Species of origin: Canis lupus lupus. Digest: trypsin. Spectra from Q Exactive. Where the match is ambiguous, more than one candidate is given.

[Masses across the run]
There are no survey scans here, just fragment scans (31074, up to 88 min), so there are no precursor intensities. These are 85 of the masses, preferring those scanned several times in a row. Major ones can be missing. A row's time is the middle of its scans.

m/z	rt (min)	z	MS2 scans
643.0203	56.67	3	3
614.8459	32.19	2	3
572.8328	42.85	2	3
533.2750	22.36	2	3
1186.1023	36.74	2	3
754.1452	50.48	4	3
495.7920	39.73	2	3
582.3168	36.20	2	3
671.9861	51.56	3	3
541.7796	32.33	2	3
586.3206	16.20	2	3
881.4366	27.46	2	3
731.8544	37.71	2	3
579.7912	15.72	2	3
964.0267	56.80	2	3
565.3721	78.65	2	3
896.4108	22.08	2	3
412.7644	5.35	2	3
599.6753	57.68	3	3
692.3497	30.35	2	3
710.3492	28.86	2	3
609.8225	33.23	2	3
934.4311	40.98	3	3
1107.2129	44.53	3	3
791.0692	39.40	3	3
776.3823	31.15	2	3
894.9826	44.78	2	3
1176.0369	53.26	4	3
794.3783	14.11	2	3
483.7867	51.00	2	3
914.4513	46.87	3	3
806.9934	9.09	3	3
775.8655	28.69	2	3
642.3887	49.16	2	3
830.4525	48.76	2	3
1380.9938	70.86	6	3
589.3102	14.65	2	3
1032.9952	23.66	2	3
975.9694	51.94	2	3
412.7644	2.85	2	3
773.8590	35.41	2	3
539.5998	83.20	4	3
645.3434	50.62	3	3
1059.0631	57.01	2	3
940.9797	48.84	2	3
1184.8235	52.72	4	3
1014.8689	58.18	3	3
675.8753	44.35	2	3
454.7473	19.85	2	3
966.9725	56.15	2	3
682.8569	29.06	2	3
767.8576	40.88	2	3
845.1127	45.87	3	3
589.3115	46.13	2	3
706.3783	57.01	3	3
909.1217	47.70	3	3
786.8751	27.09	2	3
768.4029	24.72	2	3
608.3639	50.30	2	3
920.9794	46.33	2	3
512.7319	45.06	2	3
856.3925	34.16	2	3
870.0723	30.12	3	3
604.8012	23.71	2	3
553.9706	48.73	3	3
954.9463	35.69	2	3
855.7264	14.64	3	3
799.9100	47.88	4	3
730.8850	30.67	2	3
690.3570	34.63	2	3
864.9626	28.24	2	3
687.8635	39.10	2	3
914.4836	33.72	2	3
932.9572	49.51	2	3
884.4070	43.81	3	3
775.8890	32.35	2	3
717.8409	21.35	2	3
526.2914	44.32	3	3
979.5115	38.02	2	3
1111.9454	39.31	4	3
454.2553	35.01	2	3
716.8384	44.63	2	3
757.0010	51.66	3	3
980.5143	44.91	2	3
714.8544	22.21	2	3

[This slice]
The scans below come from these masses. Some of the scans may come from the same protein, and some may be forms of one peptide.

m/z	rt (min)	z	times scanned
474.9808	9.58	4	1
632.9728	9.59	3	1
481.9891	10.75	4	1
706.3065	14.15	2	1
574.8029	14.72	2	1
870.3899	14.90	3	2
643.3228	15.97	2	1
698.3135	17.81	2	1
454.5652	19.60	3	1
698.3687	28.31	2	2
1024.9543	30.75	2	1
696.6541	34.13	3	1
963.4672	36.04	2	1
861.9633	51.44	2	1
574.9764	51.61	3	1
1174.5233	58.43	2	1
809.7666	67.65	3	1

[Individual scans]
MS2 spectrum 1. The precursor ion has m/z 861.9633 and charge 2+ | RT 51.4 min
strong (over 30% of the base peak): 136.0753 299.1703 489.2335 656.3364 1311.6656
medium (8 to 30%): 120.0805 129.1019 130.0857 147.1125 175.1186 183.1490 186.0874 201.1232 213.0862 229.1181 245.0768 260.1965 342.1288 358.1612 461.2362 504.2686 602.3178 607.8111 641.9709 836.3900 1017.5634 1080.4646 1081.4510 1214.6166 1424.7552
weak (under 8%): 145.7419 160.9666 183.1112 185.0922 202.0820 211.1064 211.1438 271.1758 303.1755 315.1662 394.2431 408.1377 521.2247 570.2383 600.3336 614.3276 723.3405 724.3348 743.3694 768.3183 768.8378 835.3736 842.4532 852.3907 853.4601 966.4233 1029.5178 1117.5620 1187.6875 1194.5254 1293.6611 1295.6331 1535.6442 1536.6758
Candidate: QGIIPPGLTENELWR
Estimated confidence: 90%
Not ruled out: n/a
Source protein: Sidoreflexin (SFXN1, A0A8C0M3P6)
Annotated peaks:
| m/z | ion |
|---|---|
| 175.1186 | y1 |
| 1117.5620 | y9 |
| 1214.6166 | y10 |
| 607.8111 | y10++ |
| 1311.6656 | y11 |
| 656.3364 | y11++ |
| 1424.7552 | y12 |
| 186.0874 | b2 |
| 299.1703 | b3 |
| 1293.6611 | y11-H2O |
| 394.2431 | b4-H2O |
| 271.1758 | a3 |

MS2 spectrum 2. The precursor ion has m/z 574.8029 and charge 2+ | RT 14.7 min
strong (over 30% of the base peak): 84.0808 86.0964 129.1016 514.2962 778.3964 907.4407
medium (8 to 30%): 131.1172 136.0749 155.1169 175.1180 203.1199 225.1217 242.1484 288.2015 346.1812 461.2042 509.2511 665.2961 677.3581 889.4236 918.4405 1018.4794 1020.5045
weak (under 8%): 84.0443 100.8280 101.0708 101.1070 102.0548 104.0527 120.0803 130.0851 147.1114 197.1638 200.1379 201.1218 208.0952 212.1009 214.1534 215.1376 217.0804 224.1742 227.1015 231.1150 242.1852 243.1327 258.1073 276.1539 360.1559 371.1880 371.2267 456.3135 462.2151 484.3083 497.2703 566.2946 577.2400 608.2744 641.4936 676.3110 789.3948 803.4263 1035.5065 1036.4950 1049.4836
Candidate: IQETYPELR
Estimated confidence: 99%
Not ruled out: n/a
Source protein: Sidoreflexin (SFXN1, A0A8C0M3P6)
Annotated peaks:
| m/z | ion |
|---|---|
| 175.1180 | y1 |
| 288.2015 | y2 |
| 514.2962 | y4 |
| 677.3581 | y5 |
| 907.4407 | y7 |
| 1035.5065 | y8 |
| 242.1484 | b2 |
| 371.1880 | b3 |
| 497.2703 | y4-NH3 |
| 1018.4794 | y8-NH3 |
| 509.2511 | y8-H2O++ |
| 225.1217 | b2-NH3 |
| 214.1534 | a2 |
| 215.1376 | int. EL-CO |
| 227.1015 | int. PE |
| 243.1327 | int. EL |
| 258.1073 | int. QE |
| 84.0443 | immonium E-H2O |
| 86.0964 | immonium L/I |
| 101.0708 | immonium Q |
| 102.0548 | immonium E |
| 136.0749 | immonium Y |

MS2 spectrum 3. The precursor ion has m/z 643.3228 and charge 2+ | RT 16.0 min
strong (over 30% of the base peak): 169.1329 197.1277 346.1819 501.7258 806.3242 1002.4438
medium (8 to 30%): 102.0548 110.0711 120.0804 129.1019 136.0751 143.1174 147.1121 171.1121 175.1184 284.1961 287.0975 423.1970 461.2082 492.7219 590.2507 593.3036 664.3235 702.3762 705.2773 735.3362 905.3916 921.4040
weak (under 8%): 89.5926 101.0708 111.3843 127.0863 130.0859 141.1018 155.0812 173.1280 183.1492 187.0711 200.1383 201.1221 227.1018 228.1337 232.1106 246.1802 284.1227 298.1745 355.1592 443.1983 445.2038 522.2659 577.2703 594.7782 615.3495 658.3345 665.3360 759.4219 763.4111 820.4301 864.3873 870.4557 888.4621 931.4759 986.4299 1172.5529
Candidate: IGIPVTDEN(+0.98)GNR
Estimated confidence: 98%
Not ruled out: n/a
Source protein: Sidoreflexin (SFXN1, A0A8C0M3P6)
Annotated peaks:
| m/z | ion |
|---|---|
| 175.1184 | y1 |
| 346.1819 | y3 |
| 461.2082 | y4 |
| 590.2507 | y5 |
| 705.2773 | y6 |
| 806.3242 | y7 |
| 905.3916 | y8 |
| 1002.4438 | y9 |
| 501.7258 | y9++ |
| 1172.5529 | y11 |
| 171.1121 | b2 |
| 284.1961 | b3 |
| 443.1983 | y4-H2O |
| 492.7219 | y9-H2O++ |
| 143.1174 | a2 |
| 169.1329 | int. PV-CO |
| 173.1280 | int. VT-CO |
| 197.1277 | int. PV |
| 201.1221 | int. VT |
| 287.0975 | int. N(+0.98)GN |
| 298.1745 | int. PVT |
| 102.0548 | immonium E |

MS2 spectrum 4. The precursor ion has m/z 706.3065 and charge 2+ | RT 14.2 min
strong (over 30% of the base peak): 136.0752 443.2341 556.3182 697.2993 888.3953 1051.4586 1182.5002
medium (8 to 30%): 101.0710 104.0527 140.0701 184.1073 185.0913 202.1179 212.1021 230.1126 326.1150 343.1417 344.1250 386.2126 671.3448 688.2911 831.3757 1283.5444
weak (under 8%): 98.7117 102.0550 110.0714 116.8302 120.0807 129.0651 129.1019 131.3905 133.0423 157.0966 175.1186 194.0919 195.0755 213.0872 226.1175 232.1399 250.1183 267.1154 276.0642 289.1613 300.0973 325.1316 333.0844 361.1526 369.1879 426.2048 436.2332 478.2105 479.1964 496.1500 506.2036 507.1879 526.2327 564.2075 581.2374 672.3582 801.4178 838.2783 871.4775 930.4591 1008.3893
Candidate: QTMYGC(+57.02)DLGPGGR
Estimated confidence: 99%
Not ruled out: n/a
Source protein: MHC class I DLA-88 (DLA88, A0A8I3NDA5)
Annotated peaks:
| m/z | ion |
|---|---|
| 175.1186 | y1 |
| 232.1399 | y2 |
| 289.1613 | y3 |
| 386.2126 | y4 |
| 443.2341 | y5 |
| 556.3182 | y6 |
| 671.3448 | y7 |
| 831.3757 | y8 |
| 888.3953 | y9 |
| 1051.4586 | y10 |
| 526.2327 | y10++ |
| 1182.5002 | y11 |
| 1283.5444 | y12 |
| 230.1126 | b2 |
| 361.1526 | b3 |
| 581.2374 | b5 |
| 369.1879 | y4-NH3 |
| 426.2048 | y5-NH3 |
| 212.1021 | b2-H2O |
| 213.0872 | b2-NH3 |
| 343.1417 | b3-H2O |
| 344.1250 | b3-NH3 |
| 506.2036 | b4-H2O |
| 507.1879 | b4-NH3 |
| 564.2075 | b5-NH3 |
| 838.2783 | b7-H2O |
| 1008.3893 | b9-H2O |
| 101.0710 | a1 |
| 202.1179 | a2 |
| 697.2993 | p-H2O++ |
| 276.0642 | int. C(+57.02)D |
| 333.0844 | int. GC(+57.02)D |
| 496.1500 | int. YGC(+57.02)D |
| 104.0527 | immonium M |
| 133.0423 | immonium C(cam) |
| 136.0752 | immonium Y |

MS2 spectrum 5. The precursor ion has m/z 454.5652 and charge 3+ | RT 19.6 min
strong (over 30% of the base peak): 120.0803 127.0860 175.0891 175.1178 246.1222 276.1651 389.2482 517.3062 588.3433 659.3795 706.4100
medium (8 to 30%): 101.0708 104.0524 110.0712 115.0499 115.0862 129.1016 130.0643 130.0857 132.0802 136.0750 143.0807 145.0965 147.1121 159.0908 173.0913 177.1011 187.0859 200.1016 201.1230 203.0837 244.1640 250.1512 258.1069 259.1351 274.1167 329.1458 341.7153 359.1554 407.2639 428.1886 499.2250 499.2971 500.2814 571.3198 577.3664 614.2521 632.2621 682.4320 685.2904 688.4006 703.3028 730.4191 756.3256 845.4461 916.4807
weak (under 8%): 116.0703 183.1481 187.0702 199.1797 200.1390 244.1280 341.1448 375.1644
Candidate: SWTAADAAAQITR
Estimated confidence: 99%
Not ruled out: n/a
Source protein: MHC class I DLA-88 (DLA88, A0A8I3NDA5)
Annotated peaks:
| m/z | ion |
|---|---|
| 175.1178 | y1 |
| 276.1651 | y2 |
| 389.2482 | y3 |
| 517.3062 | y4 |
| 588.3433 | y5 |
| 659.3795 | y6 |
| 730.4191 | y7 |
| 845.4461 | y8 |
| 916.4807 | y9 |
| 274.1167 | b2 |
| 375.1644 | b3 |
| 632.2621 | b6 |
| 703.3028 | b7 |
| 499.2971 | y4-H2O |
| 500.2814 | y4-NH3 |
| 250.1512 | y4-H2O++ |
| 571.3198 | y5-NH3 |
| 428.1886 | b4-H2O |
| 499.2250 | b5-H2O |
| 614.2521 | b6-H2O |
| 685.2904 | b7-H2O |
| 756.3256 | b8-H2O |
| 246.1222 | a2 |
| 115.0862 | int. AA-CO |
| 143.0807 | int. AA |
| 145.0965 | int. TA-CO |
| 173.0913 | int. TA |
| 187.0702 | int. AD |
| 200.1016 | int. AQ |
| 244.1280 | int. TAA |
| 258.1069 | int. AAD |
| 329.1458 | int. AADA |
| 359.1554 | int. TAAD |
| 101.0708 | immonium Q |
| 159.0908 | immonium W |

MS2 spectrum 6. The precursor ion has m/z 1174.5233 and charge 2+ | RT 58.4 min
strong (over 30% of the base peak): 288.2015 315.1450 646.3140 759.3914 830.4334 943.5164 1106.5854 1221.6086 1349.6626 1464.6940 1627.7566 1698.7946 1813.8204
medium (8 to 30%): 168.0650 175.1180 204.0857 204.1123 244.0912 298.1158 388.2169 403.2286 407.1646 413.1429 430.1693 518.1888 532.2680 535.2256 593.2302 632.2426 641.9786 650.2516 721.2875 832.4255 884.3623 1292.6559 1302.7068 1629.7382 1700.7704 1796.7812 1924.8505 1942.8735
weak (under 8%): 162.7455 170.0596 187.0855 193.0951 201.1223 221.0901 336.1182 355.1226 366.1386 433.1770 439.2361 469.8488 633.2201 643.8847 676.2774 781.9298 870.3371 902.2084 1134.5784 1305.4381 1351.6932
Candidate: GYWQDAYDGADYIALNEDLR
Estimated confidence: 50%
Not ruled out: GYWQDAYDGADYLALNEDLR, 50%
Source protein: a variant or close relative of MHC class I DLA-88 (DLA88, A0A8I3NDA5)
Annotated peaks (best match):
| m/z | ion |
|---|---|
| 175.1180 | y1 |
| 288.2015 | y2 |
| 403.2286 | y3 |
| 532.2680 | y4 |
| 646.3140 | y5 |
| 759.3914 | y6 |
| 830.4334 | y7 |
| 943.5164 | y8 |
| 1106.5854 | y9 |
| 1221.6086 | y10 |
| 1292.6559 | y11 |
| 1349.6626 | y12 |
| 1464.6940 | y13 |
| 1627.7566 | y14 |
| 1698.7946 | y15 |
| 1813.8204 | y16 |
| 221.0901 | b2 |
| 407.1646 | b3 |
| 535.2256 | b4 |
| 650.2516 | b5 |
| 721.2875 | b6 |
| 884.3623 | b7 |
| 1796.7812 | y16-NH3 |
| 1924.8505 | y17-NH3 |
| 632.2426 | b5-H2O |
| 633.2201 | b5-NH3 |
| 193.0951 | a2 |
| 244.0912 | int. QD |
| 315.1450 | int. WQ |
| 336.1182 | int. YDG |
| 430.1693 | int. WQD |
| 593.2302 | int. YWQD |

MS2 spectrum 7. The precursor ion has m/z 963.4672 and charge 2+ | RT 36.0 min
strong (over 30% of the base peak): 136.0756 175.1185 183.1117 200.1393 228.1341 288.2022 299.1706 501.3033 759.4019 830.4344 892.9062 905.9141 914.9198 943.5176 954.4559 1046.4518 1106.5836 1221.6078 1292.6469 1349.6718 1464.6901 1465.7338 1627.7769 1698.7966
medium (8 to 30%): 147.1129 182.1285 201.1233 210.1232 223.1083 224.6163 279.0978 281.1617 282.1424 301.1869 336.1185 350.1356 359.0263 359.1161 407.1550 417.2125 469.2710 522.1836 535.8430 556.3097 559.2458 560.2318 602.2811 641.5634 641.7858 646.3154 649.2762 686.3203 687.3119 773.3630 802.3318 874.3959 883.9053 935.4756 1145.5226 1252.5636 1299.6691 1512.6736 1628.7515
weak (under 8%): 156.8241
Candidate: QVAYDGADYIALNEDLR
Estimated confidence: 99%
Not ruled out: n/a
Source protein: a variant or close relative of MHC class I DLA-88 (DLA88, A0A8I3NDA5)
Annotated peaks:
| m/z | ion |
|---|---|
| 175.1185 | y1 |
| 288.2022 | y2 |
| 646.3154 | y5 |
| 759.4019 | y6 |
| 830.4344 | y7 |
| 943.5176 | y8 |
| 1106.5836 | y9 |
| 1221.6078 | y10 |
| 1292.6469 | y11 |
| 1349.6718 | y12 |
| 1464.6901 | y13 |
| 1698.7966 | y15 |
| 228.1341 | b2 |
| 299.1706 | b3 |
| 210.1232 | b2-H2O |
| 281.1617 | b3-H2O |
| 282.1424 | b3-NH3 |
| 559.2458 | b5-H2O |
| 560.2318 | b5-NH3 |
| 687.3119 | b7-H2O |
| 802.3318 | b8-H2O |
| 200.1393 | a2 |
| 954.4559 | p-H2O++ |
| 279.0978 | int. YD |
| 336.1185 | int. YDG |
| 350.1356 | int. AYD |
| 407.1550 | int. AYDG |
| 136.0756 | immonium Y |

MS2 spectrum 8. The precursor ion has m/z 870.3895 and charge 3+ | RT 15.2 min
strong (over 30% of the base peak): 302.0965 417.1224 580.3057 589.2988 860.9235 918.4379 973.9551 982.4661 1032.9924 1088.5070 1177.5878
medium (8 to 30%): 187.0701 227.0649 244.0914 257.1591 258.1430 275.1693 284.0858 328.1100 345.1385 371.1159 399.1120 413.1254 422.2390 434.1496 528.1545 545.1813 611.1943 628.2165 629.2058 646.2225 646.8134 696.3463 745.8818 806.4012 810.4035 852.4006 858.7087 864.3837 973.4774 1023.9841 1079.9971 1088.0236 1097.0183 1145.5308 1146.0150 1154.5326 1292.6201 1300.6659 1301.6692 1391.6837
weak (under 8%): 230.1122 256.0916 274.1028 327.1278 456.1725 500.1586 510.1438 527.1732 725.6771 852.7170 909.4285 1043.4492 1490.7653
Candidate: DGEDQTQDTEVVDTRPAGDGTFQK
Estimated confidence: 99%
Not ruled out: n/a
Source protein: MHC class I DLA-88 (DLA88, A0A8I3NDA5)
Annotated peaks:
| m/z | ion |
|---|---|
| 275.1693 | y2 |
| 422.2390 | y3 |
| 580.3057 | y5 |
| 1177.5878 | y11 |
| 589.2988 | y11++ |
| 1292.6201 | y12 |
| 646.8134 | y12++ |
| 1391.6837 | y13 |
| 696.3463 | y13++ |
| 1490.7653 | y14 |
| 745.8818 | y14++ |
| 810.4035 | y15++ |
| 860.9235 | y16++ |
| 918.4379 | y17++ |
| 982.4661 | y18++ |
| 1032.9924 | y19++ |
| 1097.0183 | y20++ |
| 1154.5326 | y21++ |
| 302.0965 | b3 |
| 417.1224 | b4 |
| 545.1813 | b5 |
| 646.2225 | b6 |
| 257.1591 | y2-H2O |
| 258.1430 | y2-NH3 |
| 909.4285 | y17-H2O++ |
| 973.9551 | y18-NH3++ |
| 1023.9841 | y19-H2O++ |
| 1088.0236 | y20-H2O++ |
| 1088.5070 | y20-NH3++ |
| 1145.5308 | y21-H2O++ |
| 1146.0150 | y21-NH3++ |
| 284.0858 | b3-H2O |
| 399.1120 | b4-H2O |
| 527.1732 | b5-H2O |
| 528.1545 | b5-NH3 |
| 628.2165 | b6-H2O |
| 629.2058 | b6-NH3 |
| 274.1028 | a3 |
| 864.3837 | p-H2O+++ |
| 187.0701 | int. GE |
| 230.1122 | int. QT |
| 244.0914 | int. DQ |
| 327.1278 | int. DQT-H2O |
| 345.1385 | int. DQT |

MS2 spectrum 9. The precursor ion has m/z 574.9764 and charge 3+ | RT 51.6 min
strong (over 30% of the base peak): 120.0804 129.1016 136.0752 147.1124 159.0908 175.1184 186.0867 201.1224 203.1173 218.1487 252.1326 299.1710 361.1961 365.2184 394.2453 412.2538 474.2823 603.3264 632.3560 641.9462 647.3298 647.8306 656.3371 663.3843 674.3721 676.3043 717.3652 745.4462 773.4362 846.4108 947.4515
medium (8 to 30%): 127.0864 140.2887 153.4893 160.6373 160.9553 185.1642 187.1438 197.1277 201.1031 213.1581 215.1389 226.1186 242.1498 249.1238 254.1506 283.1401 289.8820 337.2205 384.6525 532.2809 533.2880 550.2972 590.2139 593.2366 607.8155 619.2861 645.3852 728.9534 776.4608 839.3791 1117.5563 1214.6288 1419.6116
The same neutral mass as scan 1, in a different charge state and at about the same time. Recurring here: scan 1's b2, b3, y1, y9, y10, y10++ and y11++.
Candidate: QGIIPPGLTENELWR
Estimated confidence: 99%
Not ruled out: n/a
Source protein: Sidoreflexin (SFXN1, A0A8C0M3P6)
Annotated peaks:
| m/z | ion |
|---|---|
| 175.1184 | y1 |
| 361.1961 | y2 |
| 474.2823 | y3 |
| 603.3264 | y4 |
| 717.3652 | y5 |
| 846.4108 | y6 |
| 947.4515 | y7 |
| 1117.5563 | y9 |
| 1214.6288 | y10 |
| 607.8155 | y10++ |
| 656.3371 | y11++ |
| 186.0867 | b2 |
| 299.1710 | b3 |
| 412.2538 | b4 |
| 663.3843 | b7 |
| 776.4608 | b8 |
| 647.3298 | y11-H2O++ |
| 647.8306 | y11-NH3++ |
| 394.2453 | b4-H2O |
| 187.1438 | int. LT-CO |
| 197.1277 | int. LT-H2O |
| 215.1389 | int. LT |
| 252.1326 | int. PPG |
| 365.2184 | int. IPPG |
| 159.0908 | immonium W |

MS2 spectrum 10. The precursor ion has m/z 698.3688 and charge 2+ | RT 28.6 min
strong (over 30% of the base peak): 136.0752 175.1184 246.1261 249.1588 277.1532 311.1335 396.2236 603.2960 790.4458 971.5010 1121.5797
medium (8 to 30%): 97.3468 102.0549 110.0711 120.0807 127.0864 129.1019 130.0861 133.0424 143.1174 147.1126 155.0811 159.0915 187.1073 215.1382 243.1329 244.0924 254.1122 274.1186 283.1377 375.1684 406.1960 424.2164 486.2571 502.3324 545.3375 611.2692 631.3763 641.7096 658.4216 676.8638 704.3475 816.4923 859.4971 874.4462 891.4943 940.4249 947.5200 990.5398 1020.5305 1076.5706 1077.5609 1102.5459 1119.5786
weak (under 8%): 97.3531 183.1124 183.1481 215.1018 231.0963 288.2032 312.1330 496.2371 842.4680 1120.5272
Candidate: YLEMGK(+43.01)ETLLR
Estimated confidence: 90%
Not ruled out: n/a
Source protein: MHC class I DLA-88 (DLA88, A0A8I3NDA5)
Annotated peaks:
| m/z | ion |
|---|---|
| 175.1184 | y1 |
| 288.2032 | y2 |
| 502.3324 | y4 |
| 631.3763 | y5 |
| 859.4971 | y7 |
| 990.5398 | y8 |
| 1119.5786 | y9 |
| 277.1532 | b2 |
| 406.1960 | b3 |
| 842.4680 | y7-NH3 |
| 1102.5459 | y9-NH3 |
| 249.1588 | a2 |
| 102.0549 | immonium E |
| 136.0752 | immonium Y |

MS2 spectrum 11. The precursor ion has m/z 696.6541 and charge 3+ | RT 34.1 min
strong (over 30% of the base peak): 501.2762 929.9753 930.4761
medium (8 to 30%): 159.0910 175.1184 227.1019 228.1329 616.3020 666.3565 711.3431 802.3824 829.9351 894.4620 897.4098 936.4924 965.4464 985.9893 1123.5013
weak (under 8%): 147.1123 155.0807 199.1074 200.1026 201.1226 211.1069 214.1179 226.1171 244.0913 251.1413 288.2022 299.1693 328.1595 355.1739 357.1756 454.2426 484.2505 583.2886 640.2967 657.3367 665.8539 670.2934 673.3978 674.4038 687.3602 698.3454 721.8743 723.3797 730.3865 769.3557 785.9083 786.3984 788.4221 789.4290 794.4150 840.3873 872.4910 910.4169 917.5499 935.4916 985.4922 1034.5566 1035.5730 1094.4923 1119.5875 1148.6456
Candidate: APWVEQEGPEYWDPQTR
Estimated confidence: 99%
Not ruled out: n/a
Source protein: MHC class I DLA-88 (DLA88, A0A8I3NDA5)
Annotated peaks:
| m/z | ion |
|---|---|
| 175.1184 | y1 |
| 501.2762 | y4 |
| 251.1413 | y4++ |
| 616.3020 | y5 |
| 802.3824 | y6 |
| 965.4464 | y7 |
| 1094.4923 | y8 |
| 355.1739 | b3 |
| 454.2426 | b4 |
| 583.2886 | b5 |
| 711.3431 | b6 |
| 840.3873 | b7 |
| 897.4098 | b8 |
| 1123.5013 | b10 |
| 484.2505 | y4-NH3 |
| 155.0807 | int. GP |
| 199.1074 | int. PE-CO |
| 226.1171 | int. PQ |
| 227.1019 | int. PE |
| 357.1756 | int. VEQ |
| 159.0910 | immonium W |

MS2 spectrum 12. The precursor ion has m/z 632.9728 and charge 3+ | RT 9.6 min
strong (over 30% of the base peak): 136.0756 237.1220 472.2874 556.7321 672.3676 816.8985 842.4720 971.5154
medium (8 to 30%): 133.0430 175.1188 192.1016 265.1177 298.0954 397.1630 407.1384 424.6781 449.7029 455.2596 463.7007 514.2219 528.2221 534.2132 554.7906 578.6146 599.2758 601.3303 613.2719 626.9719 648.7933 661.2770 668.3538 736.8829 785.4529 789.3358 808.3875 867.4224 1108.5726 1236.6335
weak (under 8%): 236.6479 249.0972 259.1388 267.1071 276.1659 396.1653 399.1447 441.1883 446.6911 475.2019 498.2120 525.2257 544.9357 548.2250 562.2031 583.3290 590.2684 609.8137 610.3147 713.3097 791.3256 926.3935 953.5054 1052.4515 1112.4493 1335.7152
Candidate: YTC(+57.02)HVQHEGLAEPVTR
Estimated confidence: 99%
Not ruled out: n/a
Source protein: MHC class I DLA-88 (DLA88, A0A8I3NDA5)
Annotated peaks:
| m/z | ion |
|---|---|
| 175.1188 | y1 |
| 276.1659 | y2 |
| 472.2874 | y4 |
| 236.6479 | y4++ |
| 601.3303 | y5 |
| 672.3676 | y6 |
| 785.4529 | y7 |
| 842.4720 | y8 |
| 971.5154 | y9 |
| 1108.5726 | y10 |
| 554.7906 | y10++ |
| 1236.6335 | y11 |
| 668.3538 | y12++ |
| 736.8829 | y13++ |
| 816.8985 | y14++ |
| 544.9357 | y14+++ |
| 867.4224 | y15++ |
| 578.6146 | y15+++ |
| 265.1177 | b2 |
| 562.2031 | b4 |
| 661.2770 | b5 |
| 789.3358 | b6 |
| 926.3935 | b7 |
| 463.7007 | b7++ |
| 528.2221 | b8++ |
| 1112.4493 | b9 |
| 556.7321 | b9++ |
| 613.2719 | b10++ |
| 648.7933 | b11++ |
| 713.3097 | b12++ |
| 259.1388 | y2-NH3 |
| 455.2596 | y4-NH3 |
| 953.5054 | y9-H2O |
| 609.8137 | y11-H2O++ |
| 808.3875 | y14-NH3++ |
| 407.1384 | b3-H2O |
| 237.1220 | a2 |
| 534.2132 | a4 |
| 626.9719 | p-H2O+++ |
| 249.0972 | int. HE-H2O |
| 267.1071 | int. HE |
| 298.0954 | int. C(+57.02)H |
| 397.1630 | int. C(+57.02)HV |
| 399.1447 | int. TC(+57.02)H |
| 498.2120 | int. TC(+57.02)HV |
| 525.2257 | int. C(+57.02)HVQ |
| 133.0430 | immonium C(cam) |
| 136.0756 | immonium Y |
| 610.3147 | y11-H2O++ isotope |

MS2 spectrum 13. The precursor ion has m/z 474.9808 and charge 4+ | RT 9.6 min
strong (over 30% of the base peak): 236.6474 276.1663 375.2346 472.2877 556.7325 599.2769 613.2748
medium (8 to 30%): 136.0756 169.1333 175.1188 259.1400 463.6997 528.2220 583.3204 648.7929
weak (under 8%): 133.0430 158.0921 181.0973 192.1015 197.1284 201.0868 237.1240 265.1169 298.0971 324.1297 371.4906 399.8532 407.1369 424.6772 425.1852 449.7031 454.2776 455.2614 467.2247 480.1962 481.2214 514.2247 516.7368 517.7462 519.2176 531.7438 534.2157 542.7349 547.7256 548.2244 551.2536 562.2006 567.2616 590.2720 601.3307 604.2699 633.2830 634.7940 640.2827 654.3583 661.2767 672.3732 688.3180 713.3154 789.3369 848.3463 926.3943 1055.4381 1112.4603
Same neutral mass as scan 12, at another charge and at about the same time. Shared peaks include scan 12's b11++, b12++, y1, y2, y4, y4++, y5 and y6.
Candidate: YTC(+57.02)HVQHEGLAEPVTR
Estimated confidence: 99%
Not ruled out: n/a
Source protein: MHC class I DLA-88 (DLA88, A0A8I3NDA5)
Annotated peaks:
| m/z | ion |
|---|---|
| 175.1188 | y1 |
| 276.1663 | y2 |
| 375.2346 | y3 |
| 472.2877 | y4 |
| 236.6474 | y4++ |
| 601.3307 | y5 |
| 672.3732 | y6 |
| 265.1169 | b2 |
| 661.2767 | b5 |
| 789.3369 | b6 |
| 926.3943 | b7 |
| 463.6997 | b7++ |
| 1055.4381 | b8 |
| 528.2220 | b8++ |
| 1112.4603 | b9 |
| 556.7325 | b9++ |
| 371.4906 | b9+++ |
| 613.2748 | b10++ |
| 648.7929 | b11++ |
| 713.3154 | b12++ |
| 158.0921 | y1-NH3 |
| 259.1400 | y2-NH3 |
| 454.2776 | y4-H2O |
| 455.2614 | y4-NH3 |
| 583.3204 | y5-H2O |
| 654.3583 | y6-H2O |
| 407.1369 | b3-H2O |
| 519.2176 | b8-H2O++ |
| 547.7256 | b9-H2O++ |
| 548.2244 | b9-NH3++ |
| 604.2699 | b10-H2O++ |
| 640.2827 | b11-NH3++ |
| 237.1240 | a2 |
| 633.2830 | a5 |
| 169.1333 | int. PV-CO |
| 197.1284 | int. PV |
| 201.0868 | int. AE |
| 298.0971 | int. C(+57.02)H |
| 324.1297 | int. HEG |
| 133.0430 | immonium C(cam) |
| 136.0756 | immonium Y |

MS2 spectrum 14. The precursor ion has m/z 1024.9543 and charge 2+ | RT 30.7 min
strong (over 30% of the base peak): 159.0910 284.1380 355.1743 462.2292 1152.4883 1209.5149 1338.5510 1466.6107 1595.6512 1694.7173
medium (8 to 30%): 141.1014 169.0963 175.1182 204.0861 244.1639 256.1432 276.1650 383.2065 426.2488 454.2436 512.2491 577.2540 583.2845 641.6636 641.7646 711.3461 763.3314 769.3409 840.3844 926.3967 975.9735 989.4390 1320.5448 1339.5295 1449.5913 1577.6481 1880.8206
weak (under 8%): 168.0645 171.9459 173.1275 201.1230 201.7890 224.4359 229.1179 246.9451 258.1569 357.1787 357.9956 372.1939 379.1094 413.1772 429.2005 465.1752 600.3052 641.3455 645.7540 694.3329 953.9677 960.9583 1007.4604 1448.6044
Candidate: APWVEQEGPEYWDGETR
Estimated confidence: 99%
Not ruled out: n/a
Source protein: a variant or close relative of MHC class I DLA-88 (DLA88, A0A8I3NDA5)
Annotated peaks:
| m/z | ion |
|---|---|
| 175.1182 | y1 |
| 276.1650 | y2 |
| 462.2292 | y4 |
| 577.2540 | y5 |
| 763.3314 | y6 |
| 926.3967 | y7 |
| 1152.4883 | y9 |
| 1209.5149 | y10 |
| 1338.5510 | y11 |
| 1466.6107 | y12 |
| 1595.6512 | y13 |
| 1694.7173 | y14 |
| 169.0963 | b2 |
| 355.1743 | b3 |
| 454.2436 | b4 |
| 583.2845 | b5 |
| 711.3461 | b6 |
| 840.3844 | b7 |
| 258.1569 | y2-H2O |
| 1320.5448 | y11-H2O |
| 1448.6044 | y12-H2O |
| 1449.5913 | y12-NH3 |
| 1577.6481 | y13-H2O |
| 141.1014 | a2 |
| 426.2488 | a4 |
| 201.1230 | int. VE-CO |
| 229.1179 | int. VE |
| 256.1432 | int. PW-CO |
| 284.1380 | int. PW |
| 383.2065 | int. PWV |
| 465.1752 | int. YWD |
| 512.2491 | int. PWVE |
| 159.0910 | immonium W |

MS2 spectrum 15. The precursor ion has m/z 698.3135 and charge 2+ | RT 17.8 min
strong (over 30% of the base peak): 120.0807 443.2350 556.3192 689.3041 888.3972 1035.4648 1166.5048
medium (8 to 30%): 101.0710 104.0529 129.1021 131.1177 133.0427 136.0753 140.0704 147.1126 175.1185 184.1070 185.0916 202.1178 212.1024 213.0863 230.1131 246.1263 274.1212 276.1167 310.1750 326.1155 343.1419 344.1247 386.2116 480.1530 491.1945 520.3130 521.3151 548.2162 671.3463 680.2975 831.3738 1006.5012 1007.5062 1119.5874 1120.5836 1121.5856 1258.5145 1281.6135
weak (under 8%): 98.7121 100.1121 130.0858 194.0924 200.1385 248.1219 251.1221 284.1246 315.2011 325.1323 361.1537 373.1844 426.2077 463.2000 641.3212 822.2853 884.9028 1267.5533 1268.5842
Candidate: QTMFGC(+57.02)DLGPGGR
Estimated confidence: 99%
Not ruled out: n/a
Source protein: a variant or close relative of MHC class I DLA-88 (DLA88, A0A8I3NDA5)
Annotated peaks:
| m/z | ion |
|---|---|
| 175.1185 | y1 |
| 386.2116 | y4 |
| 443.2350 | y5 |
| 556.3192 | y6 |
| 671.3463 | y7 |
| 831.3738 | y8 |
| 888.3972 | y9 |
| 1035.4648 | y10 |
| 1166.5048 | y11 |
| 1267.5533 | y12 |
| 230.1131 | b2 |
| 361.1537 | b3 |
| 426.2077 | y5-NH3 |
| 212.1024 | b2-H2O |
| 213.0863 | b2-NH3 |
| 343.1419 | b3-H2O |
| 344.1247 | b3-NH3 |
| 491.1945 | b4-NH3 |
| 548.2162 | b5-NH3 |
| 822.2853 | b7-H2O |
| 101.0710 | a1 |
| 202.1178 | a2 |
| 689.3041 | p-H2O++ |
| 480.1530 | int. FGC(+57.02)D |
| 104.0529 | immonium M |
| 120.0807 | immonium F |
| 133.0427 | immonium C(cam) |

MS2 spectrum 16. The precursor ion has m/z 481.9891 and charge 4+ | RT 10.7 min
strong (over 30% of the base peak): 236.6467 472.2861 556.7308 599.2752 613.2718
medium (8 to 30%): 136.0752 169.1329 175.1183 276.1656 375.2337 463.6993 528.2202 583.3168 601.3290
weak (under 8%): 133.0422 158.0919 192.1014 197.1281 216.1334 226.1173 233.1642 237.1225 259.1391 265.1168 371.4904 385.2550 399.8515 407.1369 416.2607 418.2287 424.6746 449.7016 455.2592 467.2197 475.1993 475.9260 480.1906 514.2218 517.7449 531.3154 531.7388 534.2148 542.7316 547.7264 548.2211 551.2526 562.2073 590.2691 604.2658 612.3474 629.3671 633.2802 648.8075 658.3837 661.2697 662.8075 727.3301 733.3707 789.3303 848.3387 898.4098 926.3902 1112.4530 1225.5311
Candidate: YTC(+57.02)HVQHEGLVEPVTR
Estimated confidence: 99%
Not ruled out: n/a
Source protein: a variant or close relative of MHC class I DLA-88 (DLA88, A0A8I3NDA5)
Annotated peaks:
| m/z | ion |
|---|---|
| 175.1183 | y1 |
| 276.1656 | y2 |
| 375.2337 | y3 |
| 472.2861 | y4 |
| 236.6467 | y4++ |
| 601.3290 | y5 |
| 265.1168 | b2 |
| 562.2073 | b4 |
| 661.2697 | b5 |
| 789.3303 | b6 |
| 926.3902 | b7 |
| 463.6993 | b7++ |
| 528.2202 | b8++ |
| 1112.4530 | b9 |
| 556.7308 | b9++ |
| 371.4904 | b9+++ |
| 1225.5311 | b10 |
| 613.2718 | b10++ |
| 662.8075 | b11++ |
| 727.3301 | b12++ |
| 158.0919 | y1-NH3 |
| 259.1391 | y2-NH3 |
| 455.2592 | y4-NH3 |
| 583.3168 | y5-H2O |
| 407.1369 | b3-H2O |
| 547.7264 | b9-H2O++ |
| 548.2211 | b9-NH3++ |
| 604.2658 | b10-H2O++ |
| 237.1225 | a2 |
| 534.2148 | a4 |
| 633.2802 | a5 |
| 169.1329 | int. PV-CO |
| 197.1281 | int. PV |
| 133.0422 | immonium C(cam) |
| 136.0752 | immonium Y |

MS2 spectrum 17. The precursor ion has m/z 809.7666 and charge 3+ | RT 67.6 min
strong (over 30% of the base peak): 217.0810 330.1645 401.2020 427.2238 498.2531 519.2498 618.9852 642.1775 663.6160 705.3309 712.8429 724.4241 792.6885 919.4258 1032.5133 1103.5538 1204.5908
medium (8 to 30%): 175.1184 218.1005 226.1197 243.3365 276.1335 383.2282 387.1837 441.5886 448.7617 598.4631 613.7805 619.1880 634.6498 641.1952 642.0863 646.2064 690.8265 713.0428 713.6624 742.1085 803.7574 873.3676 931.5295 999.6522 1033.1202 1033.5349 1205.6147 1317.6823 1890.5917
Candidate: SELAVPSELALLTALDVWSQER
Estimated confidence: 99%
Not ruled out: n/a
Source protein: Galectin-3-binding protein (CANT1, A0A8C0RWJ2)
Annotated peaks:
| m/z | ion |
|---|---|
| 175.1184 | y1 |
| 519.2498 | y4 |
| 705.3309 | y5 |
| 919.4258 | y7 |
| 1032.5133 | y8 |
| 1103.5538 | y9 |
| 1204.5908 | y10 |
| 1317.6823 | y11 |
| 217.0810 | b2 |
| 330.1645 | b3 |
| 401.2020 | b4 |
| 803.7574 | p-H2O+++ |
| 498.2531 | int. PSELA |

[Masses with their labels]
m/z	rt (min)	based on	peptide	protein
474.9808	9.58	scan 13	YTC(+57.02)HVQHEGLAEPVTR	DLA88
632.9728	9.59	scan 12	YTC(+57.02)HVQHEGLAEPVTR	DLA88
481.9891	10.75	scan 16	YTC(+57.02)HVQHEGLVEPVTR	a variant or close relative of DLA88
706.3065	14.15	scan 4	QTMYGC(+57.02)DLGPGGR	DLA88
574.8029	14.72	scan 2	IQETYPELR	SFXN1
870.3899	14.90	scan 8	DGEDQTQDTEVVDTRPAGDGTFQK	DLA88
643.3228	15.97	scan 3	IGIPVTDEN(+0.98)GNR	SFXN1
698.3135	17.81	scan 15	QTMFGC(+57.02)DLGPGGR	a variant or close relative of DLA88
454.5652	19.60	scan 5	SWTAADAAAQITR	DLA88
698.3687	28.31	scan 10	YLEMGK(+43.01)ETLLR	DLA88
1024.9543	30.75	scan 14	APWVEQEGPEYWDGETR	a variant or close relative of DLA88
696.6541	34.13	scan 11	APWVEQEGPEYWDPQTR	DLA88
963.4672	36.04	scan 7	QVAYDGADYIALNEDLR	a variant or close relative of DLA88
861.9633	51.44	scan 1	QGIIPPGLTENELWR	SFXN1
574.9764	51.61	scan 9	QGIIPPGLTENELWR	SFXN1
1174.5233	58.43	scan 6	GYWQDAYDGADYIALNEDLR (I or L uncertain)	a variant or close relative of DLA88
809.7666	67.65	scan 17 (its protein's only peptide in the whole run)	SELAVPSELALLTALDVWSQER	CANT1 (rests on one peptide)

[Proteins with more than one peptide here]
- Scans 1, 2, 3 and 9: 3 peptides of Sidoreflexin (SFXN1, A0A8C0M3P6). These scans cover residues 56-70, 203-214 and 306-314 of its 322 residues.
- Scans 4, 5, 6, 7, 8, 10, 11, 12, 13, 14, 15 and 16: 11 peptides of MHC class I DLA-88 (DLA88, A0A8I3NDA5) or of its close relatives.